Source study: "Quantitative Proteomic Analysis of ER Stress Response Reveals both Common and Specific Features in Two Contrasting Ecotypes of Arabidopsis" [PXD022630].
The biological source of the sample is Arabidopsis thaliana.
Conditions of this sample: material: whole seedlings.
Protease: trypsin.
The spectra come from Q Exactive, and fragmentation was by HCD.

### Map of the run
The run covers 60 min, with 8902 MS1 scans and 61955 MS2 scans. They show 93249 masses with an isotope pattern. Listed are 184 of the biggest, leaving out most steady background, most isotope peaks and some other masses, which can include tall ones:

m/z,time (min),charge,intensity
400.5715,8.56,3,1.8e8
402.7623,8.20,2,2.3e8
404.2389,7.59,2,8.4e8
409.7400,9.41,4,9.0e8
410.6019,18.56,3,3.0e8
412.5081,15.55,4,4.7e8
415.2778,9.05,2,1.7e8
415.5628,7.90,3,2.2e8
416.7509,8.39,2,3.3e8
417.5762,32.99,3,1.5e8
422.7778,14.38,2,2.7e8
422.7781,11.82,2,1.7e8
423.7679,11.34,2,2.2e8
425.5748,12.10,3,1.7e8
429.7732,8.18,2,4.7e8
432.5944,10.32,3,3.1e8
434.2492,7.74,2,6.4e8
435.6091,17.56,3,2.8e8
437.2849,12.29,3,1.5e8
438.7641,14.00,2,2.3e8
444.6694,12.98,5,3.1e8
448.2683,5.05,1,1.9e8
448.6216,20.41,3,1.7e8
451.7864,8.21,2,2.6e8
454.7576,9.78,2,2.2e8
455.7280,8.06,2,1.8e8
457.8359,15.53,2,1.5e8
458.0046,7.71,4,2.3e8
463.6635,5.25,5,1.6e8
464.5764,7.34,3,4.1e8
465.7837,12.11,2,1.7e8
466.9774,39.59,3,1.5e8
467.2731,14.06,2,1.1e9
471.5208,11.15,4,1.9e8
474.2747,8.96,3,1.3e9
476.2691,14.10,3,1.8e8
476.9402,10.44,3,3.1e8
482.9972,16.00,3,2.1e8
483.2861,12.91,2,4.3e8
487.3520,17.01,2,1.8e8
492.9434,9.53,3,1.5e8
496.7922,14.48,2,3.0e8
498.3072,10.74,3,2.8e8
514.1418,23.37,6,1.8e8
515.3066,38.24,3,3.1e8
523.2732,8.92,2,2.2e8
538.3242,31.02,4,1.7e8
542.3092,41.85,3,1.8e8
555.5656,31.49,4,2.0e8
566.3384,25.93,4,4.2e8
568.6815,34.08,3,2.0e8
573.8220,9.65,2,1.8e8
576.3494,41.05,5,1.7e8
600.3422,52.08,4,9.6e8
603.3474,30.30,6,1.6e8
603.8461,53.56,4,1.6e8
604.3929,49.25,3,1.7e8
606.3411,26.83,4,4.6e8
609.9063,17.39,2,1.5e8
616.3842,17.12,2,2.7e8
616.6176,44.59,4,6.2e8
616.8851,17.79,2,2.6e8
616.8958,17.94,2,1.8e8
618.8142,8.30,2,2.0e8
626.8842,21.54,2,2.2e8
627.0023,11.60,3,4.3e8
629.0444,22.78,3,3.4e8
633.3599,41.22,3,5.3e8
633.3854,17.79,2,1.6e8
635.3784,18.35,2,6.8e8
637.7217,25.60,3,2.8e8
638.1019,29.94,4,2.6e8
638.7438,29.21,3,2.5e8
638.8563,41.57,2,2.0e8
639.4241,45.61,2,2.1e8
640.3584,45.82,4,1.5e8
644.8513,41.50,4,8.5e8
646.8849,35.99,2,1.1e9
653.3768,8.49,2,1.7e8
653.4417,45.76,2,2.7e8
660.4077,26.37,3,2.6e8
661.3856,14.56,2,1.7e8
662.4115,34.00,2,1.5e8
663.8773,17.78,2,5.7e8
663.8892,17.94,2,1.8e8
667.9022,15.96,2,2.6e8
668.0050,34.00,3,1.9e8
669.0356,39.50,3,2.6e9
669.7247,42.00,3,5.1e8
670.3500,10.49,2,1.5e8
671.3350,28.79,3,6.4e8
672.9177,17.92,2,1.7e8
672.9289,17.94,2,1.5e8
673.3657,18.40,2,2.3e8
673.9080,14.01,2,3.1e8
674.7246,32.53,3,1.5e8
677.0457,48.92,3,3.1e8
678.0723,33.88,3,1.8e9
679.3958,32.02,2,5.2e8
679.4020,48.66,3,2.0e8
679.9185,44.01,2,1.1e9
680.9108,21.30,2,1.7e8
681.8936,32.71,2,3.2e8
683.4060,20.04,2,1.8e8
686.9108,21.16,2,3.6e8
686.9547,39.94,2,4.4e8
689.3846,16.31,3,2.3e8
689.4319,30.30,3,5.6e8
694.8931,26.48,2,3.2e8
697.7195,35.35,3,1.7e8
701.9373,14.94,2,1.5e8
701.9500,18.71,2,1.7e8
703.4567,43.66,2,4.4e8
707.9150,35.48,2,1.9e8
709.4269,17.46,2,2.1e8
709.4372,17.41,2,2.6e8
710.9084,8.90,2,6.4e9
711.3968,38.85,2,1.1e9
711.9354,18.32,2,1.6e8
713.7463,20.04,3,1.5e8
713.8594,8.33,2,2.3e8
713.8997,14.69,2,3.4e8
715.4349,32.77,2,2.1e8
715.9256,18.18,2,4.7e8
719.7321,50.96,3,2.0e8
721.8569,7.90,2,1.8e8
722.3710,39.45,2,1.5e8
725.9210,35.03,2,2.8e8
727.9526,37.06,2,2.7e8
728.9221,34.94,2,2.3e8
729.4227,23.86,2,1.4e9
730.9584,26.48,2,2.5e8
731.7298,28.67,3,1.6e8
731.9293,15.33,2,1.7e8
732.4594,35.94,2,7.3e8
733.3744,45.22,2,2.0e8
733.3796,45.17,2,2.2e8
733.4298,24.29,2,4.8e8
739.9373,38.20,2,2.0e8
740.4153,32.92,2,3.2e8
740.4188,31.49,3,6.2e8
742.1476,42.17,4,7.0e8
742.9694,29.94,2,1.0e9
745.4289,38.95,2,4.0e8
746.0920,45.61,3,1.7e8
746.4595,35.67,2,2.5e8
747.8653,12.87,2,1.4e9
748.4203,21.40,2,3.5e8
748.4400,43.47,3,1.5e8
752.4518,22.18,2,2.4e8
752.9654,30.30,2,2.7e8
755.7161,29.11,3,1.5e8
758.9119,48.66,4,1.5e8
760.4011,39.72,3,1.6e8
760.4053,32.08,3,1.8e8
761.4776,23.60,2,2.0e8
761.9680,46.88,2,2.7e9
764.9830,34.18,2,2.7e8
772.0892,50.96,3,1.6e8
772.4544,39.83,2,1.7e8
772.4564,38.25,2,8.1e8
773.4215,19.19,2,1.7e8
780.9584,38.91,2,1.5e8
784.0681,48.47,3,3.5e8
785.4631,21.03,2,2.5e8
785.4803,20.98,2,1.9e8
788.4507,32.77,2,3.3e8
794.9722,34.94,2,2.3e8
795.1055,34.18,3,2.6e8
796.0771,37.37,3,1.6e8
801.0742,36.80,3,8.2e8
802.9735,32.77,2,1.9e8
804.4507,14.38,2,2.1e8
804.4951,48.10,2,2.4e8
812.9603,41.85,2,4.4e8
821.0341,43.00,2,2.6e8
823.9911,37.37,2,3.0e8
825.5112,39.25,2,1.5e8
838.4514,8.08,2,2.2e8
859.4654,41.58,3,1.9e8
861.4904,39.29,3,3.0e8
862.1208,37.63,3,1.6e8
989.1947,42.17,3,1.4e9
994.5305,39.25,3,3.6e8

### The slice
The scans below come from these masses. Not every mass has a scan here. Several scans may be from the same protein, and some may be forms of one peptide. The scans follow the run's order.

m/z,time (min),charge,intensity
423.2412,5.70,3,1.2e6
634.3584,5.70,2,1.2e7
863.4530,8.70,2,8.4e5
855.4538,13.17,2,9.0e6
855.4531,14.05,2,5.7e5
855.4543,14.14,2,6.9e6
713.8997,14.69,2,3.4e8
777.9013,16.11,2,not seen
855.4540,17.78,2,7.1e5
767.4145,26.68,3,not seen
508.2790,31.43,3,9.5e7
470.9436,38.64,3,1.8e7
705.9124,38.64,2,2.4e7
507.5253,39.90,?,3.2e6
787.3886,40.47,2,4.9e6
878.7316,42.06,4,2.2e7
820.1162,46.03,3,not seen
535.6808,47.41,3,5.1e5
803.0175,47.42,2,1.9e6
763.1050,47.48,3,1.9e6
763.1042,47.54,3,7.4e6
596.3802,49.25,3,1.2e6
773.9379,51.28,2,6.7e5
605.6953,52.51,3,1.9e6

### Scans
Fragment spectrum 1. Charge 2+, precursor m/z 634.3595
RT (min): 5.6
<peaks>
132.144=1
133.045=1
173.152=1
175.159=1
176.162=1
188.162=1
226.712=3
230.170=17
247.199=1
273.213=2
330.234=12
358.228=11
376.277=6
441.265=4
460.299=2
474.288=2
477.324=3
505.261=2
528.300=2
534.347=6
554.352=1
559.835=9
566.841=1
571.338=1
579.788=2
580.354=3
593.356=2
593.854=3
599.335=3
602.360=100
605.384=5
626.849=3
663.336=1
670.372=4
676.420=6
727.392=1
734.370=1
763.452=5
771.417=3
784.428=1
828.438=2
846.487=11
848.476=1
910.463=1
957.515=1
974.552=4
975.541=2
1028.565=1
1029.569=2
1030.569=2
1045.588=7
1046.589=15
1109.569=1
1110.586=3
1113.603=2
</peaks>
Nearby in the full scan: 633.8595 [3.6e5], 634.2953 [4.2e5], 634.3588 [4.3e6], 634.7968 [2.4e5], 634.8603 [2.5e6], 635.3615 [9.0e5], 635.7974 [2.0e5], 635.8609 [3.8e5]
Top candidate: (+229.16)-QM(+15.99)SAAGTK(+229.16)
Chance of being right: 90%
Other candidates: none in contention
Matched peaks:
m/z 230.170: tag ion
m/z 330.234: a1
m/z 358.228: b1
m/z 376.277: y1
m/z 441.265: b2-CH4SO
m/z 460.299: y2-NH3
m/z 477.324: y2
m/z 505.261: b2
m/z 528.300: b3-CH4SO
m/z 534.347: y3
m/z 599.335: b4-CH4SO
m/z 602.360: precursor-CH4SO^2
m/z 605.384: y4
m/z 663.336: b4
m/z 670.372: b5-CH4SO
m/z 676.420: y5
m/z 727.392: b6-CH4SO
m/z 734.370: b5
m/z 763.452: y6
m/z 828.438: b7-CH4SO
m/z 846.487: y7-CH4SO

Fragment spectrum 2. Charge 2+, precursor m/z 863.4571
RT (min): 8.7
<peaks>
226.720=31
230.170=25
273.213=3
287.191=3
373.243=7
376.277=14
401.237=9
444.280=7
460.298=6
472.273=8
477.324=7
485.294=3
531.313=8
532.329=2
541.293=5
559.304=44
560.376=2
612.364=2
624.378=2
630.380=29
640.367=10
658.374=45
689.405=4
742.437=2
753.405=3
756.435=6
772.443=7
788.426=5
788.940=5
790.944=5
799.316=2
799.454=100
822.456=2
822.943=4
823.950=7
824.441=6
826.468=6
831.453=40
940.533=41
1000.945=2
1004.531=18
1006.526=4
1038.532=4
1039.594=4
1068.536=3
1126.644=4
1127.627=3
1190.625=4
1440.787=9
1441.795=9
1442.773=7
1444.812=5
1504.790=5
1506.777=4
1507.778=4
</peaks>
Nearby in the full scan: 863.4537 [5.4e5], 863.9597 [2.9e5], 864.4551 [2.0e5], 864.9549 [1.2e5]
Top candidate: (+229.16)-GNASVPAM(+15.99)EM(+15.99)TK(+229.16)
Chance of being right: 99%
Other candidates: none in contention
Matched peaks:
m/z 230.170: tag ion
m/z 287.191: b1
m/z 373.243: a2
m/z 376.277: y1
m/z 401.237: b2
m/z 444.280: a3
m/z 460.298: y2-NH3
m/z 472.273: b3
m/z 477.324: y2
m/z 531.313: a4
m/z 541.293: b4-H2O
m/z 559.304: b4
m/z 630.380: a5
m/z 640.367: b5-H2O
m/z 658.374: b5
m/z 689.405: y4-CH4SO
m/z 753.405: y4
m/z 826.468: b7
m/z 831.453: precursor-CH4SO^2
m/z 1004.531: y7-CH4SO
m/z 1038.532: b9-CH4SO
m/z 1068.536: y7
m/z 1190.625: y9-CH4SO

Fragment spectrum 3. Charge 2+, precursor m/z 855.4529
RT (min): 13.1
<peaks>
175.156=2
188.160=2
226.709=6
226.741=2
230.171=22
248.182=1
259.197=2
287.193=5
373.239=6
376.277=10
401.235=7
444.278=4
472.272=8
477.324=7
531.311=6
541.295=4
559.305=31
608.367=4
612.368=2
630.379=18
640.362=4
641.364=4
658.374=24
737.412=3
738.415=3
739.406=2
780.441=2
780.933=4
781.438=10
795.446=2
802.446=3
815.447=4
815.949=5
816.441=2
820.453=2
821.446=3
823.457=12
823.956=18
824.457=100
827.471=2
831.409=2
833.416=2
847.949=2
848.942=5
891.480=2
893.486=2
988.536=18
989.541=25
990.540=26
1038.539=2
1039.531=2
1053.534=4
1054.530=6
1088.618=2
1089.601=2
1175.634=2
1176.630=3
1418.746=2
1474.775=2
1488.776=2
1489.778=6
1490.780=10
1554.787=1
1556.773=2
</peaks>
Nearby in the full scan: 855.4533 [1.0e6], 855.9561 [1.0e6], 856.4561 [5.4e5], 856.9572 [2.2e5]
Against scan 2, the neutral mass is about 16.01 Da lighter. The peaks in common include scan 2's b1, b2, b3, b4, b5, y1 and y2. Shifted by that mass: that scan's y4 to 737.412.
Top candidate: (+229.16)-GNASVPAM(+15.99)EMTK(+229.16)
Chance of being right: 90%
Other candidates: none in contention
Matched peaks:
m/z 230.171: tag ion
m/z 259.197: a1
m/z 287.193: b1
m/z 373.239: a2
m/z 376.277: y1
m/z 401.235: b2
m/z 444.278: a3
m/z 472.272: b3
m/z 477.324: y2
m/z 531.311: a4
m/z 541.295: b4-H2O
m/z 559.305: b4
m/z 608.367: y3
m/z 630.379: a5
m/z 640.362: b5-H2O
m/z 658.374: b5
m/z 737.412: y4
m/z 820.453: y5-CH4SO
m/z 823.457: precursor-CH4SO^2
m/z 823.956: precursor-CH4SO^2+i
m/z 891.480: y6-CH4SO
m/z 988.536: y7-CH4SO
m/z 1038.539: b9-CH4SO
m/z 1039.531: b9-CH4SO+i

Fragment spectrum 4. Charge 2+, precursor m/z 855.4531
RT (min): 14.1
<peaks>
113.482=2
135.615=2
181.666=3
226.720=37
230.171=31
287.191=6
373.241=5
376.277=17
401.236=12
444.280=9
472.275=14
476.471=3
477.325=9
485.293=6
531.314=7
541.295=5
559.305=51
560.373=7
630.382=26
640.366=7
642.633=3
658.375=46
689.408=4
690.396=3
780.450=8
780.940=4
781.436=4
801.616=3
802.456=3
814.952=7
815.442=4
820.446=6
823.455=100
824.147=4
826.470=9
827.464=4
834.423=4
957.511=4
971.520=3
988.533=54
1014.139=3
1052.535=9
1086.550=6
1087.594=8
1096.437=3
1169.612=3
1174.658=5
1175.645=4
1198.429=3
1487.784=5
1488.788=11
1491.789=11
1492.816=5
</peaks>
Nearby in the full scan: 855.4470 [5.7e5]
Same precursor as scan 3. A modification may sit on another residue here, which would move the fragments between the two sites. The peaks in common include scan 3's b1, b2, b3, b4, b5, y1 and y2.
Top candidate: (+229.16)-GNASVPAMEM(+15.99)TK(+229.16)
Chance of being right: 90%
Other candidates: none in contention
Matched peaks:
m/z 230.171: tag ion
m/z 287.191: b1
m/z 373.241: a2
m/z 376.277: y1
m/z 401.236: b2
m/z 444.280: a3
m/z 472.275: b3
m/z 477.325: y2
m/z 531.314: a4
m/z 541.295: b4-H2O
m/z 559.305: b4
m/z 630.382: a5
m/z 640.366: b5-H2O
m/z 658.375: b5
m/z 689.408: y4-CH4SO
m/z 820.446: y5-CH4SO
m/z 823.455: precursor-CH4SO^2
m/z 826.470: b7
m/z 827.464: b7+i
m/z 957.511: b8
m/z 988.533: y7-CH4SO
m/z 1052.535: y7
m/z 1086.550: b9
m/z 1087.594: y8-CH4SO

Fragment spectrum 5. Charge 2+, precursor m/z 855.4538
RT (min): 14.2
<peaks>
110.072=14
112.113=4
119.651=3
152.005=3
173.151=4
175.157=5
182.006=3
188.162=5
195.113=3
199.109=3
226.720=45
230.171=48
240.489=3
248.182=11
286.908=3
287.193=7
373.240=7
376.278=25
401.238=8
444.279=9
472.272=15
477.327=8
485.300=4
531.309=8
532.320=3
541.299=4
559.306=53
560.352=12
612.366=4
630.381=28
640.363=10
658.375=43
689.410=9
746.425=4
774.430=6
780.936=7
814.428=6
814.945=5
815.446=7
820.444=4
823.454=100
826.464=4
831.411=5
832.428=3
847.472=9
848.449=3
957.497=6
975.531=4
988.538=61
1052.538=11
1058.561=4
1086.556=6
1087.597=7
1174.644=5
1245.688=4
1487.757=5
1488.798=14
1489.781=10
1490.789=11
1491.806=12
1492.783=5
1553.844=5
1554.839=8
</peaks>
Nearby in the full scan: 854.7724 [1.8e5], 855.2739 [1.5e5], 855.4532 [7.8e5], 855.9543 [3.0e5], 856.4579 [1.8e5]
Same precursor as scan 4 and at about the same time. Recurring here: that scan's b4, b5, b7, b8, b9, y1, y2 and y7.
Top candidate: (+229.16)-GNASVPAMEM(+15.99)TK(+229.16)
Chance of being right: 90%
Other candidates: none in contention
Matched peaks:
m/z 230.171: tag ion
m/z 287.193: b1
m/z 373.240: a2
m/z 376.278: y1
m/z 401.238: b2
m/z 444.279: a3
m/z 472.272: b3
m/z 477.327: y2
m/z 531.309: a4
m/z 532.320: a4+i
m/z 541.299: b4-H2O
m/z 559.306: b4
m/z 630.381: a5
m/z 640.363: b5-H2O
m/z 658.375: b5
m/z 689.410: y4-CH4SO
m/z 820.444: y5-CH4SO
m/z 823.454: precursor-CH4SO^2
m/z 826.464: b7
m/z 957.497: b8
m/z 988.538: y7-CH4SO
m/z 1052.538: y7
m/z 1058.561: a9
m/z 1086.556: b9
m/z 1087.597: y8-CH4SO
m/z 1174.644: y9-CH4SO
m/z 1245.688: y10-CH4SO

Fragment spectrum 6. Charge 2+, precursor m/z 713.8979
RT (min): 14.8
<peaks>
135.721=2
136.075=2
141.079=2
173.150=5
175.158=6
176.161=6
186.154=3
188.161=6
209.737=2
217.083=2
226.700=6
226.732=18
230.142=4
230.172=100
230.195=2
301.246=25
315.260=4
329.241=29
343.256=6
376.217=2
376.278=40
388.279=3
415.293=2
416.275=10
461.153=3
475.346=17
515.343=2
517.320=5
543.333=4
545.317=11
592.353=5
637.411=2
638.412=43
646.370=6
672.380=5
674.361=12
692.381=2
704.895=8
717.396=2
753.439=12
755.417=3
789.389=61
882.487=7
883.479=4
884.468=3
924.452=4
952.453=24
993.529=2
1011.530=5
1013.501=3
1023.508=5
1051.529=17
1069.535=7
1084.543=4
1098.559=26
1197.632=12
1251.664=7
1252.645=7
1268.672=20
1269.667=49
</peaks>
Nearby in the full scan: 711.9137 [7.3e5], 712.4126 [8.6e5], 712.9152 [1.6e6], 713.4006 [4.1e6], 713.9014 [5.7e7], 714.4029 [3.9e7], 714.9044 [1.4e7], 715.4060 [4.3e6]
Top candidate: (+229.16)-VSEEDYVK(+229.16)
Chance of being right: 90%
Other candidates: none in contention
Matched peaks:
m/z 136.075: immonium Y
m/z 217.083: internal SE
m/z 230.172: tag ion
m/z 301.246: a1
m/z 329.241: b1
m/z 376.278: y1
m/z 388.279: a2
m/z 416.275: b2
m/z 461.153: internal SEED
m/z 475.346: y2
m/z 517.320: a3
m/z 545.317: b3
m/z 638.412: y3
m/z 646.370: a4
m/z 674.361: b4
m/z 704.895: precursor-H2O^2
m/z 753.439: y4
m/z 789.389: b5
m/z 882.487: y5
m/z 883.479: y5+i
m/z 884.468: y5+2i
m/z 924.452: a6
m/z 952.453: b6
m/z 1011.530: y6
m/z 1051.529: b7
m/z 1098.559: y7

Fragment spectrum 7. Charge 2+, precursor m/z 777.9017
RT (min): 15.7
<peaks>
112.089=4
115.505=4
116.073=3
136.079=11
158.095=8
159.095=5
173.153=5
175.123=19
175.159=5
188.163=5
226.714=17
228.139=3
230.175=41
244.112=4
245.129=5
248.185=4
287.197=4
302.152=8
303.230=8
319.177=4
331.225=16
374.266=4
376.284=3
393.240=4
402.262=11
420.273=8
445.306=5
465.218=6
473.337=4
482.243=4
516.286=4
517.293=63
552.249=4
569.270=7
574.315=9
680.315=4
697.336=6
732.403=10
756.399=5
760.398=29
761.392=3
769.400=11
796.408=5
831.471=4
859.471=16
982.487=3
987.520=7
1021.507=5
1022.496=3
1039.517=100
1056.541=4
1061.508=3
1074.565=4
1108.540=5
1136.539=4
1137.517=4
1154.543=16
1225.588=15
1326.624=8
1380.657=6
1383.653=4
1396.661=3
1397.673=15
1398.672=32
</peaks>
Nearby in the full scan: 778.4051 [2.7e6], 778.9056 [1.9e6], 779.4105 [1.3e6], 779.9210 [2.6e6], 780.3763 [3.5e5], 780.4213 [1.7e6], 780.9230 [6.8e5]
Top candidate: (+229.16)-TANGWVQSYGSR
Chance of being right: 99%
Other candidates: none in contention
Matched peaks:
m/z 112.089: immonium R-NH3
m/z 136.079: immonium Y
m/z 158.095: y1-NH3
m/z 159.095: immonium W
m/z 175.123: y1
m/z 228.139: internal VQ
m/z 230.175: tag ion
m/z 244.112: internal GW
m/z 245.129: y2-NH3
m/z 302.152: y3-NH3
m/z 303.230: a1
m/z 319.177: y3
m/z 331.225: b1
m/z 374.266: a2
m/z 402.262: b2
m/z 465.218: y4-NH3
m/z 482.243: y4
m/z 552.249: y5-NH3
m/z 569.270: y5
m/z 680.315: y6-NH3
m/z 697.336: y6
m/z 769.400: precursor-NH3^2
m/z 796.408: y7
m/z 982.487: y8
m/z 1021.507: y9-H2O
m/z 1022.496: y9-NH3
m/z 1039.517: y9
m/z 1056.541: b8-NH3
m/z 1136.539: y10-NH3
m/z 1380.657: b11

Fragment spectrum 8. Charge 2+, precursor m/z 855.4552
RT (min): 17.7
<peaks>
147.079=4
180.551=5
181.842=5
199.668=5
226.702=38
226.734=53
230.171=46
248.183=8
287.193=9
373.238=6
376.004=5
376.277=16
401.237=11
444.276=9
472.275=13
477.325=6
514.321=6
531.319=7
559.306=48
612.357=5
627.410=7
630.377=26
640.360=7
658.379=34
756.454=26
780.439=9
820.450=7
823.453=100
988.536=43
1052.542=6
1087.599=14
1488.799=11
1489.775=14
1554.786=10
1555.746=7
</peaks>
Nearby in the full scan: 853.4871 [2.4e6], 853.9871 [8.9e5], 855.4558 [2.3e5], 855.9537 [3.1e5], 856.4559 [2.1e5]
Top candidate: (+229.16)-GNASVPAMEM(+15.99)TK(+229.16)
Chance of being right: 50%
Other candidates: (+229.16)-GNASVPAM(+15.99)EMTK(+229.16) (40%)
Matched peaks for the leading candidate:
m/z 230.171: tag ion
m/z 287.193: b1
m/z 373.238: a2
m/z 376.277: y1
m/z 401.237: b2
m/z 444.276: a3
m/z 472.275: b3
m/z 477.325: y2
m/z 531.319: a4
m/z 559.306: b4
m/z 630.377: a5
m/z 640.360: b5-H2O
m/z 658.379: b5
m/z 820.450: y5-CH4SO
m/z 823.453: precursor-CH4SO^2
m/z 988.536: y7-CH4SO
m/z 1052.542: y7
m/z 1087.599: y8-CH4SO

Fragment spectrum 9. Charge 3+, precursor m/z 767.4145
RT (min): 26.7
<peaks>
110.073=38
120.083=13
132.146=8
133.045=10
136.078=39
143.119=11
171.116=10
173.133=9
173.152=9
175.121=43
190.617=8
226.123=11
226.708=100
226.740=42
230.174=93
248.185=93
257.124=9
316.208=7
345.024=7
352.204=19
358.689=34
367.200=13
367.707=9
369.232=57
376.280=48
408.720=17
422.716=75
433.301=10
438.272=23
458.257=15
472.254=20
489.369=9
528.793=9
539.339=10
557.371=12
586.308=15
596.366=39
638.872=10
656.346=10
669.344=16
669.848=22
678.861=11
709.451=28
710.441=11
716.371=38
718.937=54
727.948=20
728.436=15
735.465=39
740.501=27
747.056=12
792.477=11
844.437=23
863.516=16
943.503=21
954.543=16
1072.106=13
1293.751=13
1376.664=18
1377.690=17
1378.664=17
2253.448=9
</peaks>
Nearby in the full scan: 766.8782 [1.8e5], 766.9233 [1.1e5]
Top candidate: (+229.16)-AHYDQVLDTTAM(+15.99)LGAVPPR
Chance of being right: 99%
Other candidates: none in contention
Matched peaks:
m/z 110.073: immonium H
m/z 136.078: immonium Y
m/z 175.121: y1
m/z 230.174: tag ion
m/z 352.204: y3-NH3
m/z 358.689: b4^2
m/z 369.232: y3
m/z 422.716: b5^2
m/z 438.272: b2
m/z 472.254: b6^2
m/z 528.793: b7^2
m/z 539.339: y5
m/z 586.308: b8^2
m/z 596.366: y6
m/z 678.861: b10-NH3^2
m/z 709.451: y7
m/z 716.371: b4
m/z 792.477: y8-CH4SO
m/z 844.437: b5
m/z 863.516: y9-CH4SO
m/z 943.503: b6
m/z 1293.751: y13-CH4SO

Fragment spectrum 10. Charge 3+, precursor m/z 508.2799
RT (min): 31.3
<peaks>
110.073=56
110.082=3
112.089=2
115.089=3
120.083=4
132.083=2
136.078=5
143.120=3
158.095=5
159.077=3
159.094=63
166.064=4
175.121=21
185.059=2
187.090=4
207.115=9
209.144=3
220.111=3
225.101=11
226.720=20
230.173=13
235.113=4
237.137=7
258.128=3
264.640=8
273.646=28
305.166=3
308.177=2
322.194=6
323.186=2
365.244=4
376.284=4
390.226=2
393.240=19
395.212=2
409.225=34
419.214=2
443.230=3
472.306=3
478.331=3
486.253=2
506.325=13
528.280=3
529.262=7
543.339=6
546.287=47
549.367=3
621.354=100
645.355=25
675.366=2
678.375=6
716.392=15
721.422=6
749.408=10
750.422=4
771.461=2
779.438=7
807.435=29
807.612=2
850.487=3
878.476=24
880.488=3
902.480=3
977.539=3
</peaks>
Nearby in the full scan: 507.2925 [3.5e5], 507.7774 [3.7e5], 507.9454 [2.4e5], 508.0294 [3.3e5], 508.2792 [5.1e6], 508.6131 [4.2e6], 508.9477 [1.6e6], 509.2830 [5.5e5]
Top candidate: (+229.16)-YLDWAVHSFR
Chance of being right: 99%
Other candidates: none in contention
Matched peaks:
m/z 110.073: immonium H
m/z 112.089: immonium R-NH3
m/z 120.083: immonium F
m/z 136.078: immonium Y
m/z 158.095: y1-NH3
m/z 159.094: immonium W
m/z 175.121: y1
m/z 207.115: internal SF-CO
m/z 209.144: internal VH-CO
m/z 225.101: internal HS
m/z 230.173: tag ion
m/z 235.113: internal SF
m/z 237.137: internal VH
m/z 258.128: internal WA
m/z 264.640: y4-H2O^2
m/z 273.646: y4^2
m/z 305.166: y2-NH3
m/z 308.177: internal AVH
m/z 322.194: y2
m/z 365.244: a1
m/z 393.240: b1
m/z 395.212: internal AVHS
m/z 409.225: y3
m/z 443.230: y7-NH3^2
m/z 478.331: a2
m/z 506.325: b2
m/z 528.280: y4-H2O
m/z 529.262: y4-NH3
m/z 546.287: y4
m/z 621.354: b3
m/z 645.355: y5
m/z 716.392: y6
m/z 779.438: a4
m/z 807.435: b4
m/z 850.487: a5
m/z 878.476: b5
m/z 902.480: y7
m/z 977.539: b6

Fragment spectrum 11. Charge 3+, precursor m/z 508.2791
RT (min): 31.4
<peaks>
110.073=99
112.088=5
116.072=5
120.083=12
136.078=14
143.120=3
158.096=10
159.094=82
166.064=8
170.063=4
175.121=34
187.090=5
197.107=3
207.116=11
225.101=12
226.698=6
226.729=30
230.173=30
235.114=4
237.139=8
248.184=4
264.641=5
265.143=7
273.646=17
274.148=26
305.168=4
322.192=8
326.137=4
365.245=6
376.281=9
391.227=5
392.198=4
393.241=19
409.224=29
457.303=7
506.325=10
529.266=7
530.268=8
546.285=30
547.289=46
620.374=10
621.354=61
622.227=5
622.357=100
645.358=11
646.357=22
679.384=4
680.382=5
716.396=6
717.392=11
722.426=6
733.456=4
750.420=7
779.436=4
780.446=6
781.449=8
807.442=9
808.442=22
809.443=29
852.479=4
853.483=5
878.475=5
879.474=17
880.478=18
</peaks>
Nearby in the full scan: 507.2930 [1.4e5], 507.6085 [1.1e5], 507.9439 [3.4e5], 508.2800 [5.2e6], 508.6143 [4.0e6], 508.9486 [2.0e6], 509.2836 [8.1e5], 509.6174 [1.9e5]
Same precursor as scan 10 and at about the same time. The peaks in common include scan 10's b5, y1, y2, y3, y4, y4^2, y5 and y6.
Top candidate: (+229.16)-YLDWAVHSFR
Chance of being right: 99%
Other candidates: none in contention
Matched peaks:
m/z 110.073: immonium H
m/z 112.088: immonium R-NH3
m/z 120.083: immonium F
m/z 136.078: immonium Y
m/z 158.096: y1-NH3
m/z 159.094: immonium W
m/z 175.121: y1
m/z 197.107: internal HS-CO
m/z 207.116: internal SF-CO
m/z 225.101: internal HS
m/z 230.173: tag ion
m/z 235.114: internal SF
m/z 237.139: internal VH
m/z 264.641: y4-H2O^2
m/z 273.646: y4^2
m/z 305.168: y2-NH3
m/z 322.192: y2
m/z 365.245: a1
m/z 392.198: y3-NH3
m/z 393.241: b1
m/z 409.224: y3
m/z 506.325: b2
m/z 529.266: y4-NH3
m/z 546.285: y4
m/z 621.354: b3
m/z 645.358: y5
m/z 716.396: y6
m/z 779.436: a4
m/z 807.442: b4
m/z 878.475: b5

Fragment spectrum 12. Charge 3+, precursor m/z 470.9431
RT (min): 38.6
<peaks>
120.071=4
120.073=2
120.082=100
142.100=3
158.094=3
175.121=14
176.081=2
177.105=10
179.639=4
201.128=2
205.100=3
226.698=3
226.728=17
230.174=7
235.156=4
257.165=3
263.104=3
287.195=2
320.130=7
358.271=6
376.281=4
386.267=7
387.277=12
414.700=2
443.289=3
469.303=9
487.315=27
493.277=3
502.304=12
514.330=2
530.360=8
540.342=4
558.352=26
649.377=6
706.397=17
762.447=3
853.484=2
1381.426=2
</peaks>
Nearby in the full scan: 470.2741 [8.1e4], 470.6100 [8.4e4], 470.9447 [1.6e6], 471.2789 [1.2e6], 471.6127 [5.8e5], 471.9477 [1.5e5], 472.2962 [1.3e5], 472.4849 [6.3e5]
Top candidate: (+229.16)-GVTAFGFDLVR
Chance of being right: 99%
Other candidates: none in contention
Matched peaks:
m/z 120.082: immonium F
m/z 158.094: y1-NH3
m/z 175.121: y1
m/z 177.105: internal FG-CO
m/z 201.128: internal VT
m/z 205.100: internal FG
m/z 230.174: tag ion
m/z 257.165: y2-NH3
m/z 263.104: internal FD
m/z 287.195: b1
m/z 320.130: internal GFD
m/z 358.271: a2
m/z 386.267: b2
m/z 387.277: y3
m/z 469.303: b3-H2O
m/z 487.315: b3
m/z 502.304: y4
m/z 530.360: a4
m/z 540.342: b4-H2O
m/z 558.352: b4
m/z 649.377: y5
m/z 706.397: y6
m/z 762.447: b6

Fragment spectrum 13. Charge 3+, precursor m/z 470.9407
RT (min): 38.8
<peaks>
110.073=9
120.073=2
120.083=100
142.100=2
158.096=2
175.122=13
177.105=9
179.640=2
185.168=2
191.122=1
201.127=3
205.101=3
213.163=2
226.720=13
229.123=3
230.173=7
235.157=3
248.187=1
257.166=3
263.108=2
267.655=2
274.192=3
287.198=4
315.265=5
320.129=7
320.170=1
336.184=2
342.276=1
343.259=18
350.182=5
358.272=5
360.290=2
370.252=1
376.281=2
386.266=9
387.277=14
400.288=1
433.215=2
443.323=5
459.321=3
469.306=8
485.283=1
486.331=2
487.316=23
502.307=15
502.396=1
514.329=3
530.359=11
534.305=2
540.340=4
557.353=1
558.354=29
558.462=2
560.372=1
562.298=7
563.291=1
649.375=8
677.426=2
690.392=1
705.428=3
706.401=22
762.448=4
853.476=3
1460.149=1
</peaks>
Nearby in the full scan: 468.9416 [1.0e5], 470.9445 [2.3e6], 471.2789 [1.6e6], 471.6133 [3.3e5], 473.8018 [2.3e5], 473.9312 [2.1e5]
The same precursor as scan 12 and at about the same time. Shared peaks include that scan's b3, b4, b6, y1, y3, y4, y5 and y6.
Top candidate: (+229.16)-GVTAFGFDLVR
Chance of being right: 99%
Other candidates: none in contention
Matched peaks:
m/z 120.083: immonium F
m/z 158.096: y1-NH3
m/z 175.122: y1
m/z 177.105: internal FG-CO
m/z 185.168: internal LV-CO
m/z 201.127: internal VT
m/z 205.101: internal FG
m/z 213.163: internal LV
m/z 229.123: internal DL
m/z 230.173: tag ion
m/z 257.166: y2-NH3
m/z 263.108: internal FD
m/z 274.192: y2
m/z 287.198: b1
m/z 320.129: internal GFD
m/z 320.170: internal TAF
m/z 358.272: a2
m/z 370.252: y3-NH3
m/z 386.266: b2
m/z 387.277: y3
m/z 433.215: internal GFDL
m/z 459.321: a3
m/z 469.306: b3-H2O
m/z 485.283: y4-NH3
m/z 487.316: b3
m/z 502.307: y4
m/z 530.359: a4
m/z 540.340: b4-H2O
m/z 558.354: b4
m/z 649.375: y5
m/z 677.426: a5
m/z 705.428: b5
m/z 706.401: y6
m/z 762.448: b6
m/z 853.476: y7

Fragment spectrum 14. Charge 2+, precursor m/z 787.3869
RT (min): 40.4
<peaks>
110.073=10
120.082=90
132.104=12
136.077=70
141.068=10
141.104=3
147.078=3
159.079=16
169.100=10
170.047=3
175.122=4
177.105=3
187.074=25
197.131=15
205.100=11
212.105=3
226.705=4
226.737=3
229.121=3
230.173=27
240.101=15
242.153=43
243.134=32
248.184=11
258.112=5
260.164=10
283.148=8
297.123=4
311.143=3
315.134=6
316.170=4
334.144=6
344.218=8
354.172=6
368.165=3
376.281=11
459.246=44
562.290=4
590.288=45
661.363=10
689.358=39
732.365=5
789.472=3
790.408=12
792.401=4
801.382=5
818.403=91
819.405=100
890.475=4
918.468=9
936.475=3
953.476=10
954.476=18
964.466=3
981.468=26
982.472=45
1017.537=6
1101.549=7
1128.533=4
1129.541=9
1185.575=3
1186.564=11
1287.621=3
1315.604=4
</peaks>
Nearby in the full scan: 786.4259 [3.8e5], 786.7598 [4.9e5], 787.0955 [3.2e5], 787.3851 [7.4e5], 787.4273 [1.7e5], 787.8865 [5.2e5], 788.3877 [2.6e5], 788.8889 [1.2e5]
Top candidate: (+229.16)-NDMVEYFGEQL
Chance of being right: 99%
Other candidates: none in contention
Matched peaks:
m/z 120.082: immonium F
m/z 132.104: y1
m/z 136.077: immonium Y
m/z 159.079: internal GE-CO
m/z 177.105: internal FG-CO
m/z 187.074: internal GE
m/z 205.100: internal FG
m/z 229.121: internal VE
m/z 230.173: tag ion
m/z 240.101: internal EQ-H2O
m/z 242.153: y2-H2O
m/z 243.134: y2-NH3
m/z 258.112: internal EQ
m/z 260.164: y2
m/z 283.148: internal YF-CO
m/z 297.123: internal GEQ-H2O
m/z 311.143: internal YF
m/z 315.134: internal GEQ
m/z 334.144: internal FGE
m/z 344.218: b1
m/z 368.165: internal YFG
m/z 459.246: b2
m/z 562.290: a3
m/z 590.288: b3
m/z 661.363: a4
m/z 689.358: b4
m/z 790.408: a5
m/z 801.382: b5-NH3
m/z 818.403: b5
m/z 953.476: a6
m/z 981.468: b6
m/z 1128.533: b7

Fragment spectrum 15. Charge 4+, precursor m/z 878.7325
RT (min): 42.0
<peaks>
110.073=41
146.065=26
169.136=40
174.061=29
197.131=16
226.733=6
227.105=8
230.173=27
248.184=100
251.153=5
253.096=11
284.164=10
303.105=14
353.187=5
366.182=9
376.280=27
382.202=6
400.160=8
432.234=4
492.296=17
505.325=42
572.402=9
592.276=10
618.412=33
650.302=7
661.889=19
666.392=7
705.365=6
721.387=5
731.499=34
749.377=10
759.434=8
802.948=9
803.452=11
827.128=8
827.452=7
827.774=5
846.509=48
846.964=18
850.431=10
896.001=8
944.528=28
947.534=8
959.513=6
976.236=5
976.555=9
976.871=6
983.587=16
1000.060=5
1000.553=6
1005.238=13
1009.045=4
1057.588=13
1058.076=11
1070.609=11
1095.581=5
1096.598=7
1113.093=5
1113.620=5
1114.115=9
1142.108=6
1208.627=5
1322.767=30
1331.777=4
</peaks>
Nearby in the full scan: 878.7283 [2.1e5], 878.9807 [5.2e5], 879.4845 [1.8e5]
Top candidate: no reliable match

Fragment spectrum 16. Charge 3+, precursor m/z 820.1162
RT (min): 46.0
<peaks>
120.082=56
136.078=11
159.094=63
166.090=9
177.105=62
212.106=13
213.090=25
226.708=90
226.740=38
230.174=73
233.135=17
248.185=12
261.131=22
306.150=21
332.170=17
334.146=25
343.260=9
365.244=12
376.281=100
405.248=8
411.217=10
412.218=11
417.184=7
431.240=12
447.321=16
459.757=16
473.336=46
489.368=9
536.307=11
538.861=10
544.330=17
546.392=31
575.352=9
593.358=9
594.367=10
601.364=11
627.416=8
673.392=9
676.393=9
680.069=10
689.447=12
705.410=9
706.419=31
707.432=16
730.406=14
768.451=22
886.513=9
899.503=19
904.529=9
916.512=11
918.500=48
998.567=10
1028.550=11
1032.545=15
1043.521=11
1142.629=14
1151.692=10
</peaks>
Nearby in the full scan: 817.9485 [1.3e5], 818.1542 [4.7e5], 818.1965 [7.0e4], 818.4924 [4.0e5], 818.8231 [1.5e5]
Top candidate: M(+15.99)LAVLEQNILWVNPDC(+57.02)GLK(+229.16)
Chance of being right: 99%
Other candidates: none in contention
Matched peaks:
m/z 159.094: immonium W
m/z 230.174: tag ion
m/z 233.135: a2
m/z 261.131: b2
m/z 332.170: b3
m/z 376.281: y1
m/z 431.240: b4
m/z 459.757: y6^2
m/z 489.368: y2
m/z 544.330: b5
m/z 546.392: y3
m/z 706.419: y4
m/z 707.432: y4+i
m/z 918.500: y6
m/z 1028.550: b9
m/z 1032.545: y7

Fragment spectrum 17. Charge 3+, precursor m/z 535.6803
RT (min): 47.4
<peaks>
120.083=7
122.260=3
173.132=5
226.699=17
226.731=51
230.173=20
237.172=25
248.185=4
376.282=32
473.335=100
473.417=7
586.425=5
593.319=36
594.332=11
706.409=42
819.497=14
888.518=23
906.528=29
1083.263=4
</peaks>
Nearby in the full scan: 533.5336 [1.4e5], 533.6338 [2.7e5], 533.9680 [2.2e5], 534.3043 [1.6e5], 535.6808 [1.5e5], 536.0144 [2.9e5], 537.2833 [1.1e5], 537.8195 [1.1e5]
Top candidate: (+229.16)-SFELLSLLPK(+229.16)
Chance of being right: 99%
Other candidates: none in contention
Matched peaks:
m/z 120.083: immonium F
m/z 230.173: tag ion
m/z 237.172: y2^2
m/z 376.282: y1
m/z 473.335: y2
m/z 586.425: y3
m/z 593.319: b3
m/z 594.332: b3+i
m/z 706.409: b4
m/z 819.497: b5
m/z 888.518: b6-H2O
m/z 906.528: b6

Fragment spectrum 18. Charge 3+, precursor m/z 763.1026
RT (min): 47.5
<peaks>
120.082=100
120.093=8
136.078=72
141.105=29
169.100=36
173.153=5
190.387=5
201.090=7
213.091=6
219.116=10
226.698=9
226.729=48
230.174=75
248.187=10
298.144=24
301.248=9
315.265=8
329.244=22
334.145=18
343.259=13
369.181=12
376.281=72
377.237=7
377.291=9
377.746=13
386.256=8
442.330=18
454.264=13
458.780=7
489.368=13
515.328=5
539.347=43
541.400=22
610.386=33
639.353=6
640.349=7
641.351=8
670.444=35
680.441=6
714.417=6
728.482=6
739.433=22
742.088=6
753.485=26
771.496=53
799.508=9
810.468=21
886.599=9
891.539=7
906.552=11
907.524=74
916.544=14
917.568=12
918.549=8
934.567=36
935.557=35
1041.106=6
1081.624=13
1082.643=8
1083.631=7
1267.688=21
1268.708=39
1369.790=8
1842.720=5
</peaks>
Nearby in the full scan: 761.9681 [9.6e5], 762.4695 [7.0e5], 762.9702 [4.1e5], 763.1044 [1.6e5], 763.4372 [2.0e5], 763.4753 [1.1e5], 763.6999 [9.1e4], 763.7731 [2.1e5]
Top candidate: (+229.16)-VLVETYFADIPAEAYK(+229.16)
Chance of being right: 99%
Other candidates: none in contention
Matched peaks:
m/z 120.082: immonium F
m/z 136.078: immonium Y
m/z 141.105: internal PA-CO
m/z 169.100: internal PA
m/z 201.090: internal AE
m/z 219.116: internal FA
m/z 230.174: tag ion
m/z 298.144: internal PAE
m/z 301.248: a1
m/z 329.244: b1
m/z 334.145: internal FAD
m/z 369.181: internal PAEA
m/z 376.281: y1
m/z 442.330: b2
m/z 454.264: y6^2
m/z 539.347: y2
m/z 541.400: b3
m/z 610.386: y3
m/z 670.444: b4
m/z 739.433: y4
m/z 753.485: b5-H2O
m/z 771.496: b5
m/z 810.468: y5
m/z 906.552: a6
m/z 907.524: y6
m/z 916.544: b6-H2O
m/z 934.567: b6
m/z 935.557: b6+i
m/z 1081.624: b7
m/z 1082.643: b7+i
m/z 1083.631: b7+2i
m/z 1267.688: b9

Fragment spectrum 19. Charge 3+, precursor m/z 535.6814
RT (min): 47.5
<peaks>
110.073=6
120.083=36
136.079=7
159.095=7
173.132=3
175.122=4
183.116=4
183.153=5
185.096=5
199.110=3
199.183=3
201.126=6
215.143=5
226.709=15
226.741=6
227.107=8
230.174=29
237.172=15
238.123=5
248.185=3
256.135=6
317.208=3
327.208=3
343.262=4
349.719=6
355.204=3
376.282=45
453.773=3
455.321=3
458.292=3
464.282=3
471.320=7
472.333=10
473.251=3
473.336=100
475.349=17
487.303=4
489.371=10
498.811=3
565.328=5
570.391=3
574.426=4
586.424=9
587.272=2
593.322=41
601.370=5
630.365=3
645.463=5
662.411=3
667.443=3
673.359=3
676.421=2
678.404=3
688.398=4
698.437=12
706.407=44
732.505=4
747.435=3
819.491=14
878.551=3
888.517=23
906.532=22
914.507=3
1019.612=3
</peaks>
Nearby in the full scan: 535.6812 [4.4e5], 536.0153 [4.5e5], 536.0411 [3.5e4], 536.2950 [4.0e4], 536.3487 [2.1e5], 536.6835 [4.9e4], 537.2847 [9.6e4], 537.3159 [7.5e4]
The same precursor as scan 17 and at about the same time. Shared peaks include that scan's b3, b4, b5, b6, y1, y2, y2^2 and y3.
Top candidate: (+229.16)-SFELLSLLPK(+229.16)
Chance of being right: 99%
Other candidates: none in contention
Matched peaks:
m/z 120.083: immonium F
m/z 173.132: internal LS-CO
m/z 183.116: internal LS-H2O
m/z 201.126: internal LS
m/z 230.174: tag ion
m/z 237.172: y2^2
m/z 317.208: b1
m/z 376.282: y1
m/z 455.321: y2-H2O
m/z 464.282: b2
m/z 473.336: y2
m/z 565.328: a3
m/z 586.424: y3
m/z 593.322: b3
m/z 678.404: a4
m/z 688.398: b4-H2O
m/z 706.407: b4
m/z 819.491: b5
m/z 888.517: b6-H2O
m/z 906.532: b6
m/z 1019.612: b7

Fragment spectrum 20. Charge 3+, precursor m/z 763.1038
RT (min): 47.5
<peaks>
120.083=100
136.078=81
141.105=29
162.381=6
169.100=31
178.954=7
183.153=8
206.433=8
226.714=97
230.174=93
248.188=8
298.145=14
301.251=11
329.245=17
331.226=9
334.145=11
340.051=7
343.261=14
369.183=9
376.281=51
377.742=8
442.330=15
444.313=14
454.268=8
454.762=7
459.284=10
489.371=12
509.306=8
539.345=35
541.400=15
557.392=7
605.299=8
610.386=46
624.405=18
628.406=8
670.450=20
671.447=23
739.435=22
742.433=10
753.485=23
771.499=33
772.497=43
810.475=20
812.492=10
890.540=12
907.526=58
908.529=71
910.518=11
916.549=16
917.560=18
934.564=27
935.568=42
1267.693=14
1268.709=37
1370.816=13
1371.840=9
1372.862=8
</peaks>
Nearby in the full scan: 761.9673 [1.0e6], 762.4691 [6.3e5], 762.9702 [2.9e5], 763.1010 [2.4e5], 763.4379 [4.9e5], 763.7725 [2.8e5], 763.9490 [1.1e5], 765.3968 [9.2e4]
The same precursor as scan 18 and at about the same time. Shared peaks include scan 18's b9, y1, y2, y3, y4, y5, y6 and y6^2.
Top candidate: (+229.16)-VLVETYFADIPAEAYK(+229.16)
Chance of being right: 99%
Other candidates: none in contention
Matched peaks:
m/z 120.083: immonium F
m/z 136.078: immonium Y
m/z 141.105: internal PA-CO
m/z 169.100: internal PA
m/z 230.174: tag ion
m/z 298.145: internal PAE
m/z 301.251: a1
m/z 329.245: b1
m/z 334.145: internal FAD
m/z 369.183: internal PAEA
m/z 376.281: y1
m/z 442.330: b2
m/z 454.268: y6^2
m/z 454.762: y6^2+i
m/z 539.345: y2
m/z 541.400: b3
m/z 610.386: y3
m/z 670.450: b4
m/z 739.435: y4
m/z 753.485: b5-H2O
m/z 771.499: b5
m/z 810.475: y5
m/z 907.526: y6
m/z 916.549: b6-H2O
m/z 934.564: b6
m/z 1267.693: b9

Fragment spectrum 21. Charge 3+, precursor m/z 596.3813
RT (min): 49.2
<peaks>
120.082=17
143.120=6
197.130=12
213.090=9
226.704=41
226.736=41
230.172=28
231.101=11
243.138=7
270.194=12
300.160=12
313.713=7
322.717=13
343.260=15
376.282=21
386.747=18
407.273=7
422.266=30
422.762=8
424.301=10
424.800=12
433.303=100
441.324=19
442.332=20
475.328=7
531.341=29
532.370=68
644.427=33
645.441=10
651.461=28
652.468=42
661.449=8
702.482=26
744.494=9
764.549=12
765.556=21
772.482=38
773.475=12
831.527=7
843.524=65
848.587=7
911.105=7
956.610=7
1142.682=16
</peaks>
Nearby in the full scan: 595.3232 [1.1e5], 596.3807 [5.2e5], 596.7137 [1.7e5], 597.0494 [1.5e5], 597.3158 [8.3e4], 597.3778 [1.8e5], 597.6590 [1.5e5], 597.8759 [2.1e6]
Top candidate: (+229.16)-LSTLQALEGIVGK(+229.16)
Chance of being right: 99%
Other candidates: none in contention
Matched peaks:
m/z 230.172: tag ion
m/z 243.138: internal LE
m/z 300.160: internal LEG
m/z 343.260: b1
m/z 376.282: y1
m/z 433.303: y2
m/z 531.341: b3
m/z 532.370: y3
m/z 644.427: b4
m/z 645.441: b4+i
m/z 702.482: y5
m/z 744.494: a5
m/z 772.482: b5
m/z 773.475: b5+i
m/z 831.527: y6
m/z 843.524: b6
m/z 956.610: b7
m/z 1142.682: b9

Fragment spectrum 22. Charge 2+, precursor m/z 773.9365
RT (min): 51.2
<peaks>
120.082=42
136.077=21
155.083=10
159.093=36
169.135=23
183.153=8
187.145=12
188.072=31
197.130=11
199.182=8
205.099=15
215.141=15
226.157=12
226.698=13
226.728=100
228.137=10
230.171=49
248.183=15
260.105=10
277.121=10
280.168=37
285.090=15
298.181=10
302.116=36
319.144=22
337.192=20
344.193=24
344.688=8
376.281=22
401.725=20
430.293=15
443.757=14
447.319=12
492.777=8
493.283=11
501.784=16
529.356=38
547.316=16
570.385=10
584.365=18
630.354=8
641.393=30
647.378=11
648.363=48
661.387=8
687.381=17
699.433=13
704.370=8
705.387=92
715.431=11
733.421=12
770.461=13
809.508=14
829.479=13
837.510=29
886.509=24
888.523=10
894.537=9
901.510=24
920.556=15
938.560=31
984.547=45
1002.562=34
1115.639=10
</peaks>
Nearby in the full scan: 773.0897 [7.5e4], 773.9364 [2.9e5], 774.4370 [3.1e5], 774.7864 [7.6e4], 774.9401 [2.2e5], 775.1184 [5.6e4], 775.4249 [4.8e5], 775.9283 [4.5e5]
Top candidate: (+229.16)-GM(+15.99)LTGPVTILNW
Chance of being right: 99%
Other candidates: none in contention
Matched peaks:
m/z 159.093: immonium W
m/z 205.099: y1
m/z 230.171: tag ion
m/z 280.168: internal PVT-H2O
m/z 298.181: internal PVT
m/z 302.116: y2-NH3
m/z 319.144: y2
m/z 547.316: b3
m/z 584.365: b4-CH4SO
m/z 630.354: b4-H2O
m/z 641.393: b5-CH4SO
m/z 648.363: b4
m/z 687.381: b5-H2O
m/z 705.387: b5
m/z 837.510: b7-CH4SO
m/z 901.510: b7
m/z 938.560: b8-CH4SO
m/z 984.547: b8-H2O
m/z 1002.562: b8
m/z 1115.639: b9

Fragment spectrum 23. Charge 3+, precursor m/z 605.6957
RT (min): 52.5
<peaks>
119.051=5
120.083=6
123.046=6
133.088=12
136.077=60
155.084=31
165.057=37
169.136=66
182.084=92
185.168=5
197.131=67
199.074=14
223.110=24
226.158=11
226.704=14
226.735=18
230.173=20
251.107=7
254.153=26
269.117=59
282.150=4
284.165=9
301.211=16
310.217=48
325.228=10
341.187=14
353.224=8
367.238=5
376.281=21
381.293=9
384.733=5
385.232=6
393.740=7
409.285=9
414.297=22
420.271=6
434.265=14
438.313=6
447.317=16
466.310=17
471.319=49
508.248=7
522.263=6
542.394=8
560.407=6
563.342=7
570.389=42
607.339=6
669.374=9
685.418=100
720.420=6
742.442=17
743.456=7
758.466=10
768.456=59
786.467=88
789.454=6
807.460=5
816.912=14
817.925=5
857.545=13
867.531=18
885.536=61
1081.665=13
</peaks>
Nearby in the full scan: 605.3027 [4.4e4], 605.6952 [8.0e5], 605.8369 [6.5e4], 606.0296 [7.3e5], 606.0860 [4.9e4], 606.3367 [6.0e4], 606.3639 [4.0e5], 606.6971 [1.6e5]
Top candidate: (+229.16)-ALGVDTVPVLVGPVSY
Chance of being right: 99%
Other candidates: none in contention
Matched peaks:
m/z 136.077: immonium Y
m/z 155.084: internal GP
m/z 169.136: internal VP-CO
m/z 182.084: y1
m/z 197.131: internal VP
m/z 230.173: tag ion
m/z 251.107: y2-H2O
m/z 254.153: internal VGP
m/z 269.117: y2
m/z 284.165: internal PVS
m/z 301.211: b1
m/z 310.217: internal PVL
m/z 341.187: internal GPVS
m/z 353.224: internal VGPV
m/z 367.238: internal LVGP
m/z 409.285: internal VPVL
m/z 414.297: b2
m/z 466.310: internal PVLVG
m/z 471.319: b3
m/z 522.263: y5
m/z 542.394: a4
m/z 570.389: b4
m/z 685.418: b5
m/z 758.466: a6
m/z 768.456: b6-H2O
m/z 786.467: b6
m/z 857.545: a7
m/z 867.531: b7-H2O
m/z 885.536: b7
m/z 1081.665: b9

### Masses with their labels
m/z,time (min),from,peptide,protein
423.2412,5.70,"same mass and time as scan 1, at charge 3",(+229.16)-QM(+15.99)SAAGTK(+229.16),MS1
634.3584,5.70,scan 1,(+229.16)-QM(+15.99)SAAGTK(+229.16),MS1
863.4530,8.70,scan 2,(+229.16)-GNASVPAM(+15.99)EM(+15.99)TK(+229.16),MS1 (or a close relative)
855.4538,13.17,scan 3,(+229.16)-GNASVPAM(+15.99)EMTK(+229.16),MS1 (or a close relative)
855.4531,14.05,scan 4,(+229.16)-GNASVPAMEM(+15.99)TK(+229.16),MS1 (or a close relative)
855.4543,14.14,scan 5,(+229.16)-GNASVPAMEM(+15.99)TK(+229.16),MS1 (or a close relative)
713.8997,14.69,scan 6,(+229.16)-VSEEDYVK(+229.16),MS1
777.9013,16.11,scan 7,(+229.16)-TANGWVQSYGSR,MS1 (or a close relative)
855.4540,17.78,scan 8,(+229.16)-GNASVPAMEM(+15.99)TK(+229.16) (site uncertain),MS1 (or a close relative)
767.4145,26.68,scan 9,(+229.16)-AHYDQVLDTTAM(+15.99)LGAVPPR,MS1
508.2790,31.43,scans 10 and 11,(+229.16)-YLDWAVHSFR,MS1 (or a close relative)
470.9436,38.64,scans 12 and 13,(+229.16)-GVTAFGFDLVR,MS1 (or a close relative)
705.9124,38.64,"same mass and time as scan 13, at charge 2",(+229.16)-GVTAFGFDLVR,MS1 (or a close relative)
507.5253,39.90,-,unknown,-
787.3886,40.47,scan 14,(+229.16)-NDMVEYFGEQL,MS1 (or a close relative)
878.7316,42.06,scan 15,unknown,-
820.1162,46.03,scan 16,M(+15.99)LAVLEQNILWVNPDC(+57.02)GLK(+229.16),MS1 (or a close relative)
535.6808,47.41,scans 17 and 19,(+229.16)-SFELLSLLPK(+229.16),MS1
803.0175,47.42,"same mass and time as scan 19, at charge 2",(+229.16)-SFELLSLLPK(+229.16),MS1
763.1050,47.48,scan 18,(+229.16)-VLVETYFADIPAEAYK(+229.16),MS1 (or a close relative)
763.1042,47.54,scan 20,(+229.16)-VLVETYFADIPAEAYK(+229.16),MS1 (or a close relative)
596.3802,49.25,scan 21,(+229.16)-LSTLQALEGIVGK(+229.16),MS1
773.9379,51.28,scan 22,(+229.16)-GM(+15.99)LTGPVTILNW,MS1 (or a close relative)
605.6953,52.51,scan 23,(+229.16)-ALGVDTVPVLVGPVSY,MS1

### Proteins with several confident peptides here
- Scans 1, 2, 3, 4, 5, 6, 7, 8, 9, 10, 11, 12, 13, 14, 16, 17, 18, 19, 20, 21, 22 and 23: 14 peptides of 5-methyltetrahydropteroyltriglutamate--homocysteine methyltransferase 1 (MS1, O50008). These scans cover residues 48-55, 63-81, 100-111, 146-161, 174-183, 238-253, 260-270, 307-319, 458-465, 494-504, 510-521, 556-567, 623-632 and 718-736 of its 765 residues. 8 of the peptides could also come from a close relative.